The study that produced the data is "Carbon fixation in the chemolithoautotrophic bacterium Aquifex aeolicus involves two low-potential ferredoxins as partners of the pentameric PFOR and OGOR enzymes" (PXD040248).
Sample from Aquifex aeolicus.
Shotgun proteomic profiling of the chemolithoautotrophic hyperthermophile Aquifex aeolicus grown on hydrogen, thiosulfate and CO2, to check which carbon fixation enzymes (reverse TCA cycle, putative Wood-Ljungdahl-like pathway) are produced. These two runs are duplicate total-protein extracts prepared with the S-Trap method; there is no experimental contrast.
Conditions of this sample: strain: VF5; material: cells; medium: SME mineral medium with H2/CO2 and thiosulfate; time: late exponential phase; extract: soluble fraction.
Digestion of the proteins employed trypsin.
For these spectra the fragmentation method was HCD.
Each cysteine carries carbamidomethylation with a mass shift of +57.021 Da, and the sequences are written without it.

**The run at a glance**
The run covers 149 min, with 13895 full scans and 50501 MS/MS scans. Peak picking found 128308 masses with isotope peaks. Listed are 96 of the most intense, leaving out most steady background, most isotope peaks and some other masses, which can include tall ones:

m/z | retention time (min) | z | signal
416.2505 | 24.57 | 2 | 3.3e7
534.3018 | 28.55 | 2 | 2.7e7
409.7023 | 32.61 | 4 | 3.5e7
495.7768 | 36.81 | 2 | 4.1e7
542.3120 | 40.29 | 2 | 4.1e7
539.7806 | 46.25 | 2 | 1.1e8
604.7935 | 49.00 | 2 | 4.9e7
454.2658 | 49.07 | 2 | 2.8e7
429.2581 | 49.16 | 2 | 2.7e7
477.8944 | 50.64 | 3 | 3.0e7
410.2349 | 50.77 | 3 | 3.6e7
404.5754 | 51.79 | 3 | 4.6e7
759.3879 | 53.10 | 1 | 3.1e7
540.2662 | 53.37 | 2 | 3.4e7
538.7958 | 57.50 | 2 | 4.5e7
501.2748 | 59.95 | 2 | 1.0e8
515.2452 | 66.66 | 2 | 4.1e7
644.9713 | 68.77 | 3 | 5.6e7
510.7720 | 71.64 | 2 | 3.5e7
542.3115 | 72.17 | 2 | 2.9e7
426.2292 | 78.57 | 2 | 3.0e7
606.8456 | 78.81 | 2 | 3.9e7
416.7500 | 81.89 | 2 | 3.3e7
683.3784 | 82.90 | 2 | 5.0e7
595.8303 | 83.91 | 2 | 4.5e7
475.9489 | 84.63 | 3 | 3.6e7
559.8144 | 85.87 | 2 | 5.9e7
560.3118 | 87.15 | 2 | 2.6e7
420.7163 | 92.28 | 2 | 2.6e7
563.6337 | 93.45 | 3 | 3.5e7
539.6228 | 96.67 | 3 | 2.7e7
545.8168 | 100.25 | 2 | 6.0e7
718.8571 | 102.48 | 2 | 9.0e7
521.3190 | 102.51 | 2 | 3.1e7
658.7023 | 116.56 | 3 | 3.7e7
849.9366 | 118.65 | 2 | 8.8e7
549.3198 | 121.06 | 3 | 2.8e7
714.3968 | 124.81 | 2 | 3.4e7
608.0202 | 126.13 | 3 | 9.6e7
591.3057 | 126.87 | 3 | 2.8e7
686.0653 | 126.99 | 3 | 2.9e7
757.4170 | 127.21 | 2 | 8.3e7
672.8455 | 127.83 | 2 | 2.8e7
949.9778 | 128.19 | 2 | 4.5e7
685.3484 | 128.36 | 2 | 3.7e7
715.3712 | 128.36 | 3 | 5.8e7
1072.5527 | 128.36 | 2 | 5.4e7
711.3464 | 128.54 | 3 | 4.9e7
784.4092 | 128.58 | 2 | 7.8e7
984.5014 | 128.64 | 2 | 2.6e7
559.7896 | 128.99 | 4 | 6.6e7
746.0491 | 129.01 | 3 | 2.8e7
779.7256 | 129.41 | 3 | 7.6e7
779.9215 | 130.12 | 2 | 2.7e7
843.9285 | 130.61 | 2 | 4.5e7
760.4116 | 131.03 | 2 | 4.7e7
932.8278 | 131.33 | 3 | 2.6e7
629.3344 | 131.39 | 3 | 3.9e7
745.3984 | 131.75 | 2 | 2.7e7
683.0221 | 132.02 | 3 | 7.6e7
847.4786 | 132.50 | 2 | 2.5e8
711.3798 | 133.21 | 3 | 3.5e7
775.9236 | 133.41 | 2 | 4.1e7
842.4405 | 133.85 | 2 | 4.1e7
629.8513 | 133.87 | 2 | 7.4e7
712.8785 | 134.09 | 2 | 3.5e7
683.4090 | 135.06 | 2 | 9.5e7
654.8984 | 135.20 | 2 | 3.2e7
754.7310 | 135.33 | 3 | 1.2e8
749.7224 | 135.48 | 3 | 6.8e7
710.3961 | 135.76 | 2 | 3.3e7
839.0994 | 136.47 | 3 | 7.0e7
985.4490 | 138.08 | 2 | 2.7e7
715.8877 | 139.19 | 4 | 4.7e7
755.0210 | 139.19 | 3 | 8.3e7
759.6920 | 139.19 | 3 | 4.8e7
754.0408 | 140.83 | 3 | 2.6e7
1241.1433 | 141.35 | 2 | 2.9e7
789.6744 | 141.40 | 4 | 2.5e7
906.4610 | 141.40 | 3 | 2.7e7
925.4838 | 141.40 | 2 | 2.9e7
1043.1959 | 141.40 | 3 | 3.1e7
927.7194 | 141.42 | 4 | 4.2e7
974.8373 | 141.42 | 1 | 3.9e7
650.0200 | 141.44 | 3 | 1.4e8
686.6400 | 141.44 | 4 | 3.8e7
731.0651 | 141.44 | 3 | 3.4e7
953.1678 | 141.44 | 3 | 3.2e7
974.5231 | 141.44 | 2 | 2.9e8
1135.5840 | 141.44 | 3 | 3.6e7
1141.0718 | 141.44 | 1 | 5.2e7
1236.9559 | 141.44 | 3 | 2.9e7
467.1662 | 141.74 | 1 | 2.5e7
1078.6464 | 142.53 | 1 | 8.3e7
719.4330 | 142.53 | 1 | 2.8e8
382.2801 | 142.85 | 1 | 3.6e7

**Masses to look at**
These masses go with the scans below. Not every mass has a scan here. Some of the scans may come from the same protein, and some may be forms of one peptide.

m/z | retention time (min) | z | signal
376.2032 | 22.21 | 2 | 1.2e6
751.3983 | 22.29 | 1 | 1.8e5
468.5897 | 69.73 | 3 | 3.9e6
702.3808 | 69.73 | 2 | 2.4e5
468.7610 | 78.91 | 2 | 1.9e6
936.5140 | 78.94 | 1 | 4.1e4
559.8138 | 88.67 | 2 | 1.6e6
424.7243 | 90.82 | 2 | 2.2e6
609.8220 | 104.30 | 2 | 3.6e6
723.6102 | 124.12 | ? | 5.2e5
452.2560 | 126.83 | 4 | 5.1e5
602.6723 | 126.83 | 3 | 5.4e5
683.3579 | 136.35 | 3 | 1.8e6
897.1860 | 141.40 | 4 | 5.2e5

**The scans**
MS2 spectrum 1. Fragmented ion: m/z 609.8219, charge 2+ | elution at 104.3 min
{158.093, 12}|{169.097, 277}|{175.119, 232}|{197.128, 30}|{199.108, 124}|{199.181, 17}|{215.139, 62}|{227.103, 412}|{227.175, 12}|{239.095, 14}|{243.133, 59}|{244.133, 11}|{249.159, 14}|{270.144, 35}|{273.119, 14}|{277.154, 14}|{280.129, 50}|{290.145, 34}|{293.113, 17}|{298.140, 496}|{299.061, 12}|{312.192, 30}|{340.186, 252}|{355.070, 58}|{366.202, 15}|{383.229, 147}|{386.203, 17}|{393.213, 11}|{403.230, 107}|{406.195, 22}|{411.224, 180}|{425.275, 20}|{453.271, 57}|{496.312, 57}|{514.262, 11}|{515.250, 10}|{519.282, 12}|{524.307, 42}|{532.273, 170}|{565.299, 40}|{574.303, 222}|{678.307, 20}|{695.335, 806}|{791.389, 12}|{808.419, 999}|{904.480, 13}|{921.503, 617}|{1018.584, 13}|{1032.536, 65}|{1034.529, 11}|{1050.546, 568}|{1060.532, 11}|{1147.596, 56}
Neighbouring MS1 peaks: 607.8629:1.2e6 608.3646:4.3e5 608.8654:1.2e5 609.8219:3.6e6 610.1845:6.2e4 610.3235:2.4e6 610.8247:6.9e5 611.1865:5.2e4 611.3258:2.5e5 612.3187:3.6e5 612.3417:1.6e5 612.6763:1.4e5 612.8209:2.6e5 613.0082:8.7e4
Interpreted peaks:
m/z 175.119: y1
m/z 290.145: y2
m/z 403.230: y3
m/z 532.273: y4
m/z 695.335: y5
m/z 808.419: y6
m/z 921.503: y7
m/z 1050.546: y8
m/z 1147.596: y9
m/z 574.303: y9^2
m/z 169.097: b2
m/z 298.140: b3
m/z 411.224: b4
m/z 524.307: b5
m/z 158.093: y1-NH3
m/z 273.119: y2-NH3
m/z 386.203: y3-NH3
m/z 514.262: y4-H2O
m/z 515.250: y4-NH3
m/z 678.307: y5-NH3
m/z 791.389: y6-NH3
m/z 904.480: y7-NH3
m/z 1032.536: y8-H2O
m/z 565.299: y9-H2O^2
m/z 280.129: b3-H2O
m/z 393.213: b4-H2O
m/z 270.144: a3
m/z 383.229: a4
m/z 496.312: a5
m/z 199.108: internal PE-CO
m/z 199.181: internal II-CO
m/z 215.139: internal EI-CO
m/z 227.103: internal PE
m/z 227.175: internal II
m/z 243.133: internal EI
m/z 249.159: internal IY-CO
m/z 277.154: internal IY
m/z 293.113: internal YE
m/z 340.186: internal PEI
m/z 406.195: internal IYE
m/z 453.271: internal PEII
m/z 519.282: internal EIIY
Proposed sequence: APEIIYELDR - 0.99

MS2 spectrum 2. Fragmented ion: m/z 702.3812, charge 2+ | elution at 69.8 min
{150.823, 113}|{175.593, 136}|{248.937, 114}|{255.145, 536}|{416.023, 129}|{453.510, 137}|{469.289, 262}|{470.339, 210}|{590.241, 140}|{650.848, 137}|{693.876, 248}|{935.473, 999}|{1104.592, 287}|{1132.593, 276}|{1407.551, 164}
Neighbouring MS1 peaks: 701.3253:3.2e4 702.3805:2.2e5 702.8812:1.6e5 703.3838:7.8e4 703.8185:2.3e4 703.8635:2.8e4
Interpreted peaks:
m/z 935.473: y9
m/z 469.289: b4
m/z 1132.593: b11
m/z 255.145: y2-NH3
m/z 1104.592: a11
m/z 693.876: p-NH3^2
Proposed sequence: IAQRPFGGASFPR - 0.60

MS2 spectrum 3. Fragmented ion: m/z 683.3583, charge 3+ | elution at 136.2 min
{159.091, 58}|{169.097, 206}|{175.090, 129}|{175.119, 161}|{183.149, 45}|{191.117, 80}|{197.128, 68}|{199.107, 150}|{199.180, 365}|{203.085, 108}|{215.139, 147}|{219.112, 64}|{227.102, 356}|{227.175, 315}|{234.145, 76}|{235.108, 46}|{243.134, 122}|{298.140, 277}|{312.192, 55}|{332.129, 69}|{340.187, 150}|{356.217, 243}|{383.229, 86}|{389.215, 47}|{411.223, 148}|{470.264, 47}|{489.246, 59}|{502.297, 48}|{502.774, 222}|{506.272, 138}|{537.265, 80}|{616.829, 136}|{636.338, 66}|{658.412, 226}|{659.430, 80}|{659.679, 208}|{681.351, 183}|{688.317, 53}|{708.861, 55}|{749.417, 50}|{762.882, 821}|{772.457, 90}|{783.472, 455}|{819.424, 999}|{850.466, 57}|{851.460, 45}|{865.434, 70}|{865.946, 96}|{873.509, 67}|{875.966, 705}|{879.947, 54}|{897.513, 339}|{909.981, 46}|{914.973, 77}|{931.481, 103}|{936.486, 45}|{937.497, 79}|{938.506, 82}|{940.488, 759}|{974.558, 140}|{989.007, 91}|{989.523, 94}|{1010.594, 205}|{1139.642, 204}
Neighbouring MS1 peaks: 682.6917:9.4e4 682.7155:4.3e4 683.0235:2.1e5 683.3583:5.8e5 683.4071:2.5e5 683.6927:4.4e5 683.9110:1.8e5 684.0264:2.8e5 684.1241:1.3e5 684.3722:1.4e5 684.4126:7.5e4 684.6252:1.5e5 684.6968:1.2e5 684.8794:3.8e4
Against scan 1, this peptide measures about 829.42 Da heavier. Recurring here: scan 1's b2, b3, b4 and y1. Shifted by that mass, divided by the ion's charge: that scan's y9^2 to 989.007 (y16^2 here).
Interpreted peaks:
m/z 175.119: y1
m/z 506.272: y4
m/z 502.774: y8^2
m/z 616.829: y10^2
m/z 681.351: y11^2
m/z 762.882: y12^2
m/z 819.424: y13^2
m/z 875.966: y14^2
m/z 940.488: y15^2
m/z 989.007: y16^2
m/z 659.679: y16^3
m/z 169.097: b2
m/z 298.140: b3
m/z 411.223: b4
m/z 489.246: y4-NH3
m/z 931.481: y15-H2O^2
m/z 383.229: a4
m/z 197.128: internal VP
m/z 199.107: internal PE-CO
m/z 215.139: internal EI-CO
m/z 227.102: internal PE
m/z 235.108: internal FS
m/z 243.134: internal EI
m/z 340.187: internal PEI
m/z 159.091: immonium W
Proposed sequence: APEIIYELDRWGVPFSR - 0.99
Another precursor seems to contribute: LLEINPLAIVDR/2 at m/z 683.41, with b2 227.175, b3 356.217, y3 389.215, y4 502.297, y7 783.472, y8 897.513, y9 1010.594, y10 1139.642

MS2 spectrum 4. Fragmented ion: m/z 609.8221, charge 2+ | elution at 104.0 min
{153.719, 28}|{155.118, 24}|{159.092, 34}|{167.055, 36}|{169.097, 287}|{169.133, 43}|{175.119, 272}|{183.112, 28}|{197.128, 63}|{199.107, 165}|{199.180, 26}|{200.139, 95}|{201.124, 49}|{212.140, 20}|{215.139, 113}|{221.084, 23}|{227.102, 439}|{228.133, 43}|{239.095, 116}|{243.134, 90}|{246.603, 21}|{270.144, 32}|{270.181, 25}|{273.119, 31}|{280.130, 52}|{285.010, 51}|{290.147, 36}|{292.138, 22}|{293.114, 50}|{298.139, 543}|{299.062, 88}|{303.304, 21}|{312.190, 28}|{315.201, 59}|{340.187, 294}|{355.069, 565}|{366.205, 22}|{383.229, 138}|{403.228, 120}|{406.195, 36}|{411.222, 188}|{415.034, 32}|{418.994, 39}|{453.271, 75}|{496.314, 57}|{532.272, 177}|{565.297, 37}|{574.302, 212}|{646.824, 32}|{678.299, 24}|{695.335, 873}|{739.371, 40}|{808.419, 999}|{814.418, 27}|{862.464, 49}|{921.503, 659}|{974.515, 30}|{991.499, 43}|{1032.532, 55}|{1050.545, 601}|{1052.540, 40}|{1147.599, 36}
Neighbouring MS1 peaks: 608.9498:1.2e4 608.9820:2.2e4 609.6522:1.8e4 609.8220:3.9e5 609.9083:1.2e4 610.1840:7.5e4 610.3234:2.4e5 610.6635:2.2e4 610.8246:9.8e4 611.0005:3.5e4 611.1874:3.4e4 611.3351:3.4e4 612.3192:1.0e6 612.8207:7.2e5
Same precursor as scan 1 and at about the same time. Recurring here: scan 1's y3, y4, y5, y6, y7, y8, y9 and y9^2.
Interpreted peaks:
m/z 175.119: y1
m/z 290.147: y2
m/z 403.228: y3
m/z 532.272: y4
m/z 695.335: y5
m/z 808.419: y6
m/z 921.503: y7
m/z 1050.545: y8
m/z 1147.599: y9
m/z 574.302: y9^2
m/z 169.097: b2
m/z 298.139: b3
m/z 411.222: b4
m/z 273.119: y2-NH3
m/z 1032.532: y8-H2O
m/z 565.297: y9-H2O^2
m/z 280.130: b3-H2O
m/z 270.144: a3
m/z 383.229: a4
m/z 199.107: internal PE-CO
m/z 215.139: internal EI-CO
m/z 227.102: internal PE
m/z 243.134: internal EI
m/z 293.114: internal YE
m/z 340.187: internal PEI
m/z 406.195: internal IYE
m/z 453.271: internal PEII
Proposed sequence: APEIIYELDR - 0.99

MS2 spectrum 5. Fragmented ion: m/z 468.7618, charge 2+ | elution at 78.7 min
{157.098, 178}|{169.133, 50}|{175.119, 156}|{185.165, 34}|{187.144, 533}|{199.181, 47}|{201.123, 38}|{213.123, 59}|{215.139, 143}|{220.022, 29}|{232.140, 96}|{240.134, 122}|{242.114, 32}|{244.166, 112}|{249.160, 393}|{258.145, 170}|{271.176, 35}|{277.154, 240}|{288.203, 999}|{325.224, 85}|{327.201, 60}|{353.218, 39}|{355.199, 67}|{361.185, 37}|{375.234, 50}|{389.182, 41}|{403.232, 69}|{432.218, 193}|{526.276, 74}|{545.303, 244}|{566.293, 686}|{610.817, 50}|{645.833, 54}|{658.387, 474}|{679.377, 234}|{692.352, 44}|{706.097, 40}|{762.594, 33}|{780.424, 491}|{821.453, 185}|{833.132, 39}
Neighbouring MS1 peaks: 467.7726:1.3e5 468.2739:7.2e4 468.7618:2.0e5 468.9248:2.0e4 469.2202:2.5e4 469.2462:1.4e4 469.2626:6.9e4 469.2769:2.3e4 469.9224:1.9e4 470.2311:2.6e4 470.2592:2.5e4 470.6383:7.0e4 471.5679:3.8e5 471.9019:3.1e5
Interpreted peaks:
m/z 175.119: y1
m/z 288.203: y2
m/z 403.232: y3
m/z 566.293: y4
m/z 679.377: y5
m/z 780.424: y6
m/z 157.098: b2
m/z 258.145: b3
m/z 271.176: y2-NH3
m/z 240.134: b3-H2O
m/z 353.218: b4-H2O
m/z 187.144: internal TI-CO
m/z 201.123: internal VT
m/z 215.139: internal TI
Proposed sequence: GVTIYDIR - 0.99
Another precursor seems to contribute: IYLLAEGR/2 at m/z 467.77, with y2 232.140, b2 277.154, y3 361.185, y4 432.218, y5 545.303, y6 658.387, y7 821.453

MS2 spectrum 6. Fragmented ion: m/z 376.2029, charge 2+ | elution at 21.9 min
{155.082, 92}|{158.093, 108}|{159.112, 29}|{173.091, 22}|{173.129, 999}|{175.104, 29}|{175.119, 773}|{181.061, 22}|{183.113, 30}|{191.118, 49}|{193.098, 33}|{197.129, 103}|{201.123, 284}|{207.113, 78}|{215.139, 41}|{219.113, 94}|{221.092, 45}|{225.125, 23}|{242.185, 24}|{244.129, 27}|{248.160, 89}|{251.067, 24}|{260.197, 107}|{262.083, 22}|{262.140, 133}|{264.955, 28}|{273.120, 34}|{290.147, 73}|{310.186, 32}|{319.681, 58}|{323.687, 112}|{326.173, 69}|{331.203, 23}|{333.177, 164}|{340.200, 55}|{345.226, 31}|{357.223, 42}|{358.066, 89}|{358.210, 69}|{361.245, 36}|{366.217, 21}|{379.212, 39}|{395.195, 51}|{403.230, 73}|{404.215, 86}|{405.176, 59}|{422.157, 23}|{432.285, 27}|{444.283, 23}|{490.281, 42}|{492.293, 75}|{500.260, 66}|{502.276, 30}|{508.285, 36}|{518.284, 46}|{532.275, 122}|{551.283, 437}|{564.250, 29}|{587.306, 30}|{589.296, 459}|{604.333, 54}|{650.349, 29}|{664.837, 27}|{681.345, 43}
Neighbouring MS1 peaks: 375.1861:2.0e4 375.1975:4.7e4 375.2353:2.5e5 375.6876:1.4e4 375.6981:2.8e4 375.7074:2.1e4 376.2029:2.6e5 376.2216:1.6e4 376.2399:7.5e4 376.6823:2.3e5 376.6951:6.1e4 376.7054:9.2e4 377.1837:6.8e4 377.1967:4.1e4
Interpreted peaks:
m/z 262.140: y2
m/z 333.177: y3
m/z 404.215: y4
m/z 551.283: y5
m/z 650.349: y6
m/z 201.123: b2
m/z 244.129: y2-H2O
m/z 183.113: b2-H2O
m/z 173.129: a2
m/z 405.176: internal FAAD
Proposed sequence: TVFAADK - 0.99

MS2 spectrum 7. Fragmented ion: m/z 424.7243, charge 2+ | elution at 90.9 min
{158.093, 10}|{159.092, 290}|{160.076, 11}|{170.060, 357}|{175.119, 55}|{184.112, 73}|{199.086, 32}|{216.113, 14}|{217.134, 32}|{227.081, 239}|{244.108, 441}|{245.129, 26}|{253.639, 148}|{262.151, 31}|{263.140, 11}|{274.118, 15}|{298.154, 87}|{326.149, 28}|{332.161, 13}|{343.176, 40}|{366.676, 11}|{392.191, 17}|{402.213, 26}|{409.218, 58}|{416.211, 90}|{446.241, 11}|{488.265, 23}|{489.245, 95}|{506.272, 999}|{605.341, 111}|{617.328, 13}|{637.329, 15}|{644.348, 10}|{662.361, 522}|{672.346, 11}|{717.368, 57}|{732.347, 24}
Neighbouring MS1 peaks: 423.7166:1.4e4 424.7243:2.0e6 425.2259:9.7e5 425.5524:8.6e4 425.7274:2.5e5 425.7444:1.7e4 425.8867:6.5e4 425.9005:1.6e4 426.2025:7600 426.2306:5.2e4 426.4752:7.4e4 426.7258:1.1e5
Interpreted peaks:
m/z 175.119: y1
m/z 262.151: y2
m/z 409.218: y3
m/z 506.272: y4
m/z 253.639: y4^2
m/z 605.341: y5
m/z 662.361: y6
m/z 244.108: b2
m/z 343.176: b3
m/z 158.093: y1-NH3
m/z 392.191: y3-NH3
m/z 488.265: y4-H2O
m/z 489.245: y4-NH3
m/z 644.348: y6-H2O
m/z 216.113: a2
m/z 416.211: p-NH3^2
m/z 217.134: internal PF-CO
m/z 245.129: internal PF
m/z 332.161: internal PFS
m/z 159.092: immonium W
Proposed sequence: WGVPFSR - 0.99

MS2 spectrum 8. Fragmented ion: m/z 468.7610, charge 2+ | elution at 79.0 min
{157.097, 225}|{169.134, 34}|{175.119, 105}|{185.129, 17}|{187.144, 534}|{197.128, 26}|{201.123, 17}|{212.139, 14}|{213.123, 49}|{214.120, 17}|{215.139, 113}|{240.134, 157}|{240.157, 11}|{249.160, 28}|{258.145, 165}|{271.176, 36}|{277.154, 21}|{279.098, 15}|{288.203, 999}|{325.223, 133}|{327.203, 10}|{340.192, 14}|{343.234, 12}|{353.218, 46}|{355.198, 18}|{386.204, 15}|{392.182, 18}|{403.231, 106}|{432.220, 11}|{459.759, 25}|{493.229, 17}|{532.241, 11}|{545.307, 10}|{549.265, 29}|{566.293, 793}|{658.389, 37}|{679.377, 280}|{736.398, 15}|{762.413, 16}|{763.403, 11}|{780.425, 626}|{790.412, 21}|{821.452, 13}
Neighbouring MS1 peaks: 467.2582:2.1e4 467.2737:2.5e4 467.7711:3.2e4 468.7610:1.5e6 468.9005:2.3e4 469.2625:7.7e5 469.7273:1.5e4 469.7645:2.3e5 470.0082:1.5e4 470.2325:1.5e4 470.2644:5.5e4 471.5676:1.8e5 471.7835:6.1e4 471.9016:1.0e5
Same precursor as scan 5 and at about the same time. The peaks in common include scan 5's b2, b3, y1, y2, y3, y4, y5 and y6.
Interpreted peaks:
m/z 175.119: y1
m/z 288.203: y2
m/z 403.231: y3
m/z 566.293: y4
m/z 679.377: y5
m/z 340.192: y5^2
m/z 780.425: y6
m/z 157.097: b2
m/z 258.145: b3
m/z 271.176: y2-NH3
m/z 386.204: y3-NH3
m/z 549.265: y4-NH3
m/z 763.403: y6-NH3
m/z 240.134: b3-H2O
m/z 353.218: b4-H2O
m/z 459.759: p-H2O^2
m/z 187.144: internal TI-CO
m/z 197.128: internal TI-H2O
m/z 201.123: internal VT
m/z 215.139: internal TI
m/z 279.098: internal YD
m/z 392.182: internal IYD
m/z 493.229: internal TIYD
Proposed sequence: GVTIYDIR - 0.99
Another precursor seems to contribute: IYLLAEGR/2 at m/z 467.77, with b2 277.154, y4 432.220, y5 545.307, y6 658.389, y7 821.452

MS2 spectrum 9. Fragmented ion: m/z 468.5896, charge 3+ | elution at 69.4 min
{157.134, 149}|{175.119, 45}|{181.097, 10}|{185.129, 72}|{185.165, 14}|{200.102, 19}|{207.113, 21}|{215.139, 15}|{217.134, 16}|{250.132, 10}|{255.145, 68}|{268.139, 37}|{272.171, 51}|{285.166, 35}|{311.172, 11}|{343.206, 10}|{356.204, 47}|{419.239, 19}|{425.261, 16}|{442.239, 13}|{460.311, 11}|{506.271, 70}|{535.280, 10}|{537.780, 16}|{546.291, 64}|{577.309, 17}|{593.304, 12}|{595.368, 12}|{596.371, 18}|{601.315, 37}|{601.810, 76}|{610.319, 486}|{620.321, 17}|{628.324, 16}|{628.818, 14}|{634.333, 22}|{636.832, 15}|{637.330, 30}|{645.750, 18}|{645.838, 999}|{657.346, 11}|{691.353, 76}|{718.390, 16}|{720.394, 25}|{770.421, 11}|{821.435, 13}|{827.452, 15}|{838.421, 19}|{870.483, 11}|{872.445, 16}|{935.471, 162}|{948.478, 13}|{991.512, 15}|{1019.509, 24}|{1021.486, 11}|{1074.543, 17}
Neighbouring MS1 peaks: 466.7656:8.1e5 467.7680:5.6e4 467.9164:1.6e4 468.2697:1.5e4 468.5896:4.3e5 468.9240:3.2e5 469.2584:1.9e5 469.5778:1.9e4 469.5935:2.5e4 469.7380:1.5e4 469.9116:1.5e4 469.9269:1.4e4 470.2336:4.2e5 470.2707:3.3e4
Interpreted peaks:
m/z 175.119: y1
m/z 272.171: y2
m/z 419.239: y3
m/z 506.271: y4
m/z 577.309: y5
m/z 634.333: y6
m/z 691.353: y7
m/z 838.421: y8
m/z 935.471: y9
m/z 546.291: y10^2
m/z 610.319: y11^2
m/z 645.838: y12^2
m/z 185.129: b2
m/z 827.452: b8
m/z 255.145: y2-NH3
m/z 1074.543: y10-NH3
m/z 537.780: y10-NH3^2
m/z 601.315: y11-H2O^2
m/z 601.810: y11-NH3^2
m/z 636.832: y12-H2O^2
m/z 637.330: y12-NH3^2
m/z 157.134: a2
m/z 200.102: internal AQ
m/z 285.166: internal QR
m/z 356.204: internal AQR
Proposed sequence: IAQRPFGGASFPR - 0.99

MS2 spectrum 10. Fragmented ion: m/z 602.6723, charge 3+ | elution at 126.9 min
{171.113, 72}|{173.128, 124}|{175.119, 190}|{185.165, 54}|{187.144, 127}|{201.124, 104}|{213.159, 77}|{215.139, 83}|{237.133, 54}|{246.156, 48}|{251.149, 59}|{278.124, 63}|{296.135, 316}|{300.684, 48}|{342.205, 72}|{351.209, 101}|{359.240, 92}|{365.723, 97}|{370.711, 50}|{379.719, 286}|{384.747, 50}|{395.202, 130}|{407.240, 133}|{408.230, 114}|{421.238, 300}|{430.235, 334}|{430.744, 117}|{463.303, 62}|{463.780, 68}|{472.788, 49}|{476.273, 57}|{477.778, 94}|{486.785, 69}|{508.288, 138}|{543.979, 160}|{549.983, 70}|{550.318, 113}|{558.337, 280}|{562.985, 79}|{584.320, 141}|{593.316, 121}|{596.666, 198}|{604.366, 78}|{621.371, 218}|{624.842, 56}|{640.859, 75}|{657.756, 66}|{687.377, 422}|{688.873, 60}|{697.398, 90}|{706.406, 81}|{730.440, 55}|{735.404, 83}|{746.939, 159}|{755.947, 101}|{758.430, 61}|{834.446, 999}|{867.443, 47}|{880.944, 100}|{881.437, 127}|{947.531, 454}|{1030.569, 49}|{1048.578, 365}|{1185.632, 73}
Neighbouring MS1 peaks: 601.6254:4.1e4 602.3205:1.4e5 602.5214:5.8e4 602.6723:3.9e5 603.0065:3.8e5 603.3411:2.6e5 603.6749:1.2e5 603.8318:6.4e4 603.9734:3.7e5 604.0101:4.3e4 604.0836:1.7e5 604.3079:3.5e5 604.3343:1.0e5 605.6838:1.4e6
Interpreted peaks:
m/z 175.119: y1
m/z 246.156: y2
m/z 359.240: y3
m/z 558.337: y5
m/z 687.377: y6
m/z 834.446: y7
m/z 947.531: y8
m/z 1048.578: y9
m/z 1185.632: y10
m/z 706.406: y12^2
m/z 755.947: y13^2
m/z 549.983: y14^3
m/z 296.135: b3
m/z 395.202: b4
m/z 508.288: b5
m/z 621.371: b6
m/z 758.430: b7
m/z 379.719: b7^2
m/z 486.785: b9^2
m/z 624.842: b11^2
m/z 688.873: b12^2
m/z 1030.569: y9-H2O
m/z 584.320: y10-H2O^2
m/z 640.859: y11-H2O^2
m/z 697.398: y12-H2O^2
m/z 746.939: y13-H2O^2
m/z 278.124: b3-H2O
m/z 370.711: b7-H2O^2
m/z 421.238: b8-H2O^2
m/z 477.778: b9-H2O^2
m/z 730.440: a7
m/z 596.666: p-H2O^3
m/z 185.165: internal VL-CO
m/z 187.144: internal TL-CO
m/z 213.159: internal VL
m/z 215.139: internal TL
m/z 237.133: internal HV
m/z 251.149: internal LH
m/z 407.240: internal GHVL
m/z 463.303: internal HVLL
m/z 550.318: y14^3+i
Proposed sequence: TGHVLLHTLFEQALAR - 0.99

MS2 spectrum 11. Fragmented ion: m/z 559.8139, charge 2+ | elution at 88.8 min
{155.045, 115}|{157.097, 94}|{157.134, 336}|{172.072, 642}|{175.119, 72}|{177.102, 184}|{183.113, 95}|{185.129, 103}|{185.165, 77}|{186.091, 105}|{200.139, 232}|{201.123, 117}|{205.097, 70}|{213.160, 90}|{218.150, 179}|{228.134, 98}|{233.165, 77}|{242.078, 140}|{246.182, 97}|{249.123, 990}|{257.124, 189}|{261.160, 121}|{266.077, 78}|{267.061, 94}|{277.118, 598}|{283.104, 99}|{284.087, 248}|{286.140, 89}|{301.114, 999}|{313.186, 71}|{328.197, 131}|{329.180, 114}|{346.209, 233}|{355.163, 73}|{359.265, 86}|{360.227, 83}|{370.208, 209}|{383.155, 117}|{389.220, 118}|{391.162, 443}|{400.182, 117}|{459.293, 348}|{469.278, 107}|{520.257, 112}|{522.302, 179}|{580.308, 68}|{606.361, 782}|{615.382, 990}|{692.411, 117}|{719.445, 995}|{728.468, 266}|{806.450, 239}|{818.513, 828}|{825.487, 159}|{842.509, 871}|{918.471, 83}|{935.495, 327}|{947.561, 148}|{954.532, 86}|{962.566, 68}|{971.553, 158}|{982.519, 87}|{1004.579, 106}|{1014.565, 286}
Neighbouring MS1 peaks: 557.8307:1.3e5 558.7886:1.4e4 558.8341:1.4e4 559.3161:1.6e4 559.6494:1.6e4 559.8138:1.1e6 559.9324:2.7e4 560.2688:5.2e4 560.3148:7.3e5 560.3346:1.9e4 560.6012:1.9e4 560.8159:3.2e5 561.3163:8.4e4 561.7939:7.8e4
Interpreted peaks:
m/z 218.150: y2
m/z 346.209: y3
m/z 459.293: y4
m/z 606.361: y5
m/z 719.445: y6
m/z 360.227: y6^2
m/z 818.513: y7
m/z 947.561: y8
m/z 1004.579: y9
m/z 172.072: b2
m/z 301.114: b3
m/z 400.182: b4
m/z 200.139: y2-H2O
m/z 201.123: y2-NH3
m/z 328.197: y3-H2O
m/z 329.180: y3-NH3
m/z 155.045: b2-NH3
m/z 283.104: b3-H2O
m/z 284.087: b3-NH3
m/z 383.155: b4-NH3
m/z 185.165: internal VL-CO
m/z 213.160: internal VL
m/z 233.165: internal LF-CO
m/z 261.160: internal LF
m/z 286.140: internal GEV
m/z 313.186: internal LQA
m/z 389.220: internal FLQ
Proposed sequence: NGEVLFLQAK - 0.99
Another precursor seems to contribute: FENIGAQLVK/2 at m/z 559.81, with y2 246.182, b2 277.118, y3 359.265, b3 391.162, y6 615.382, y7 728.468, y8 842.509, y9 971.553

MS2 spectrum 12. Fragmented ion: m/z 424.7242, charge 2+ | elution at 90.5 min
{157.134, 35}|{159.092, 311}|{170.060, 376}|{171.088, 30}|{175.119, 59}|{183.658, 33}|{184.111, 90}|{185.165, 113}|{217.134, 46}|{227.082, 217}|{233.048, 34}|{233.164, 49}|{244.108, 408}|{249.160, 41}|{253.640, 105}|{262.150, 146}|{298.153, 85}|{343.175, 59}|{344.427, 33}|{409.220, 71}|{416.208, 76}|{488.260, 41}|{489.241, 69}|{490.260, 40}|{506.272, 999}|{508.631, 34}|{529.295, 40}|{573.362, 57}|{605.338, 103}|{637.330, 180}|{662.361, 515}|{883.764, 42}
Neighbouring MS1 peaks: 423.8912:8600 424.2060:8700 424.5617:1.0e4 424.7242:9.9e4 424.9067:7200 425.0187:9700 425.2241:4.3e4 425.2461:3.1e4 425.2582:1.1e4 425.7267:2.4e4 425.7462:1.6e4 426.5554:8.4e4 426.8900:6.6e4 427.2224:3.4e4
Same precursor as scan 7 and at about the same time. Recurring here: scan 7's b3, y1, y2, y3, y4, y4^2, y5 and y6.
Interpreted peaks:
m/z 175.119: y1
m/z 262.150: y2
m/z 409.220: y3
m/z 506.272: y4
m/z 253.640: y4^2
m/z 605.338: y5
m/z 662.361: y6
m/z 244.108: b2
m/z 343.175: b3
m/z 488.260: y4-H2O
m/z 489.241: y4-NH3
m/z 416.208: p-NH3^2
m/z 159.092: immonium W
Proposed sequence: WGVPFSR - 0.99

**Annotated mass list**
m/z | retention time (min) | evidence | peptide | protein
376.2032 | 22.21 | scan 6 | TVFAADK | frdA
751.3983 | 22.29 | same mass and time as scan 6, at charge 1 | TVFAADK | frdA
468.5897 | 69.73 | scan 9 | IAQRPFGGASFPR | frdA
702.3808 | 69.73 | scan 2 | IAQRPFGGASFPR (uncertain) | frdA, if the peptide is right
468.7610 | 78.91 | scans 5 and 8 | GVTIYDIR | frdA
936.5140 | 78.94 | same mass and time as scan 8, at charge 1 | GVTIYDIR | frdA
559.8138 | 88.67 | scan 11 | NGEVLFLQAK | frdA
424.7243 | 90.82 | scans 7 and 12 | WGVPFSR | frdA
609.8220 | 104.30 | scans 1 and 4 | APEIIYELDR | frdA
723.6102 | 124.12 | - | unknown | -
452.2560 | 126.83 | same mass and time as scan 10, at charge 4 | TGHVLLHTLFEQALAR | frdA
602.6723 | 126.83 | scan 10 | TGHVLLHTLFEQALAR | frdA
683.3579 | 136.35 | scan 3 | APEIIYELDRWGVPFSR | frdA
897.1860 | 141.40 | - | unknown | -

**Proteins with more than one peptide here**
- Scans 1, 3, 4, 5, 6, 7, 8, 9, 10, 11 and 12: 8 peptides of Succinate dehydrogenase flavoprotein subunit (frdA, O66855). These scans cover residues 92-108, 114-149 and 172-189 of its 571 residues. Scan 2 may belong here too.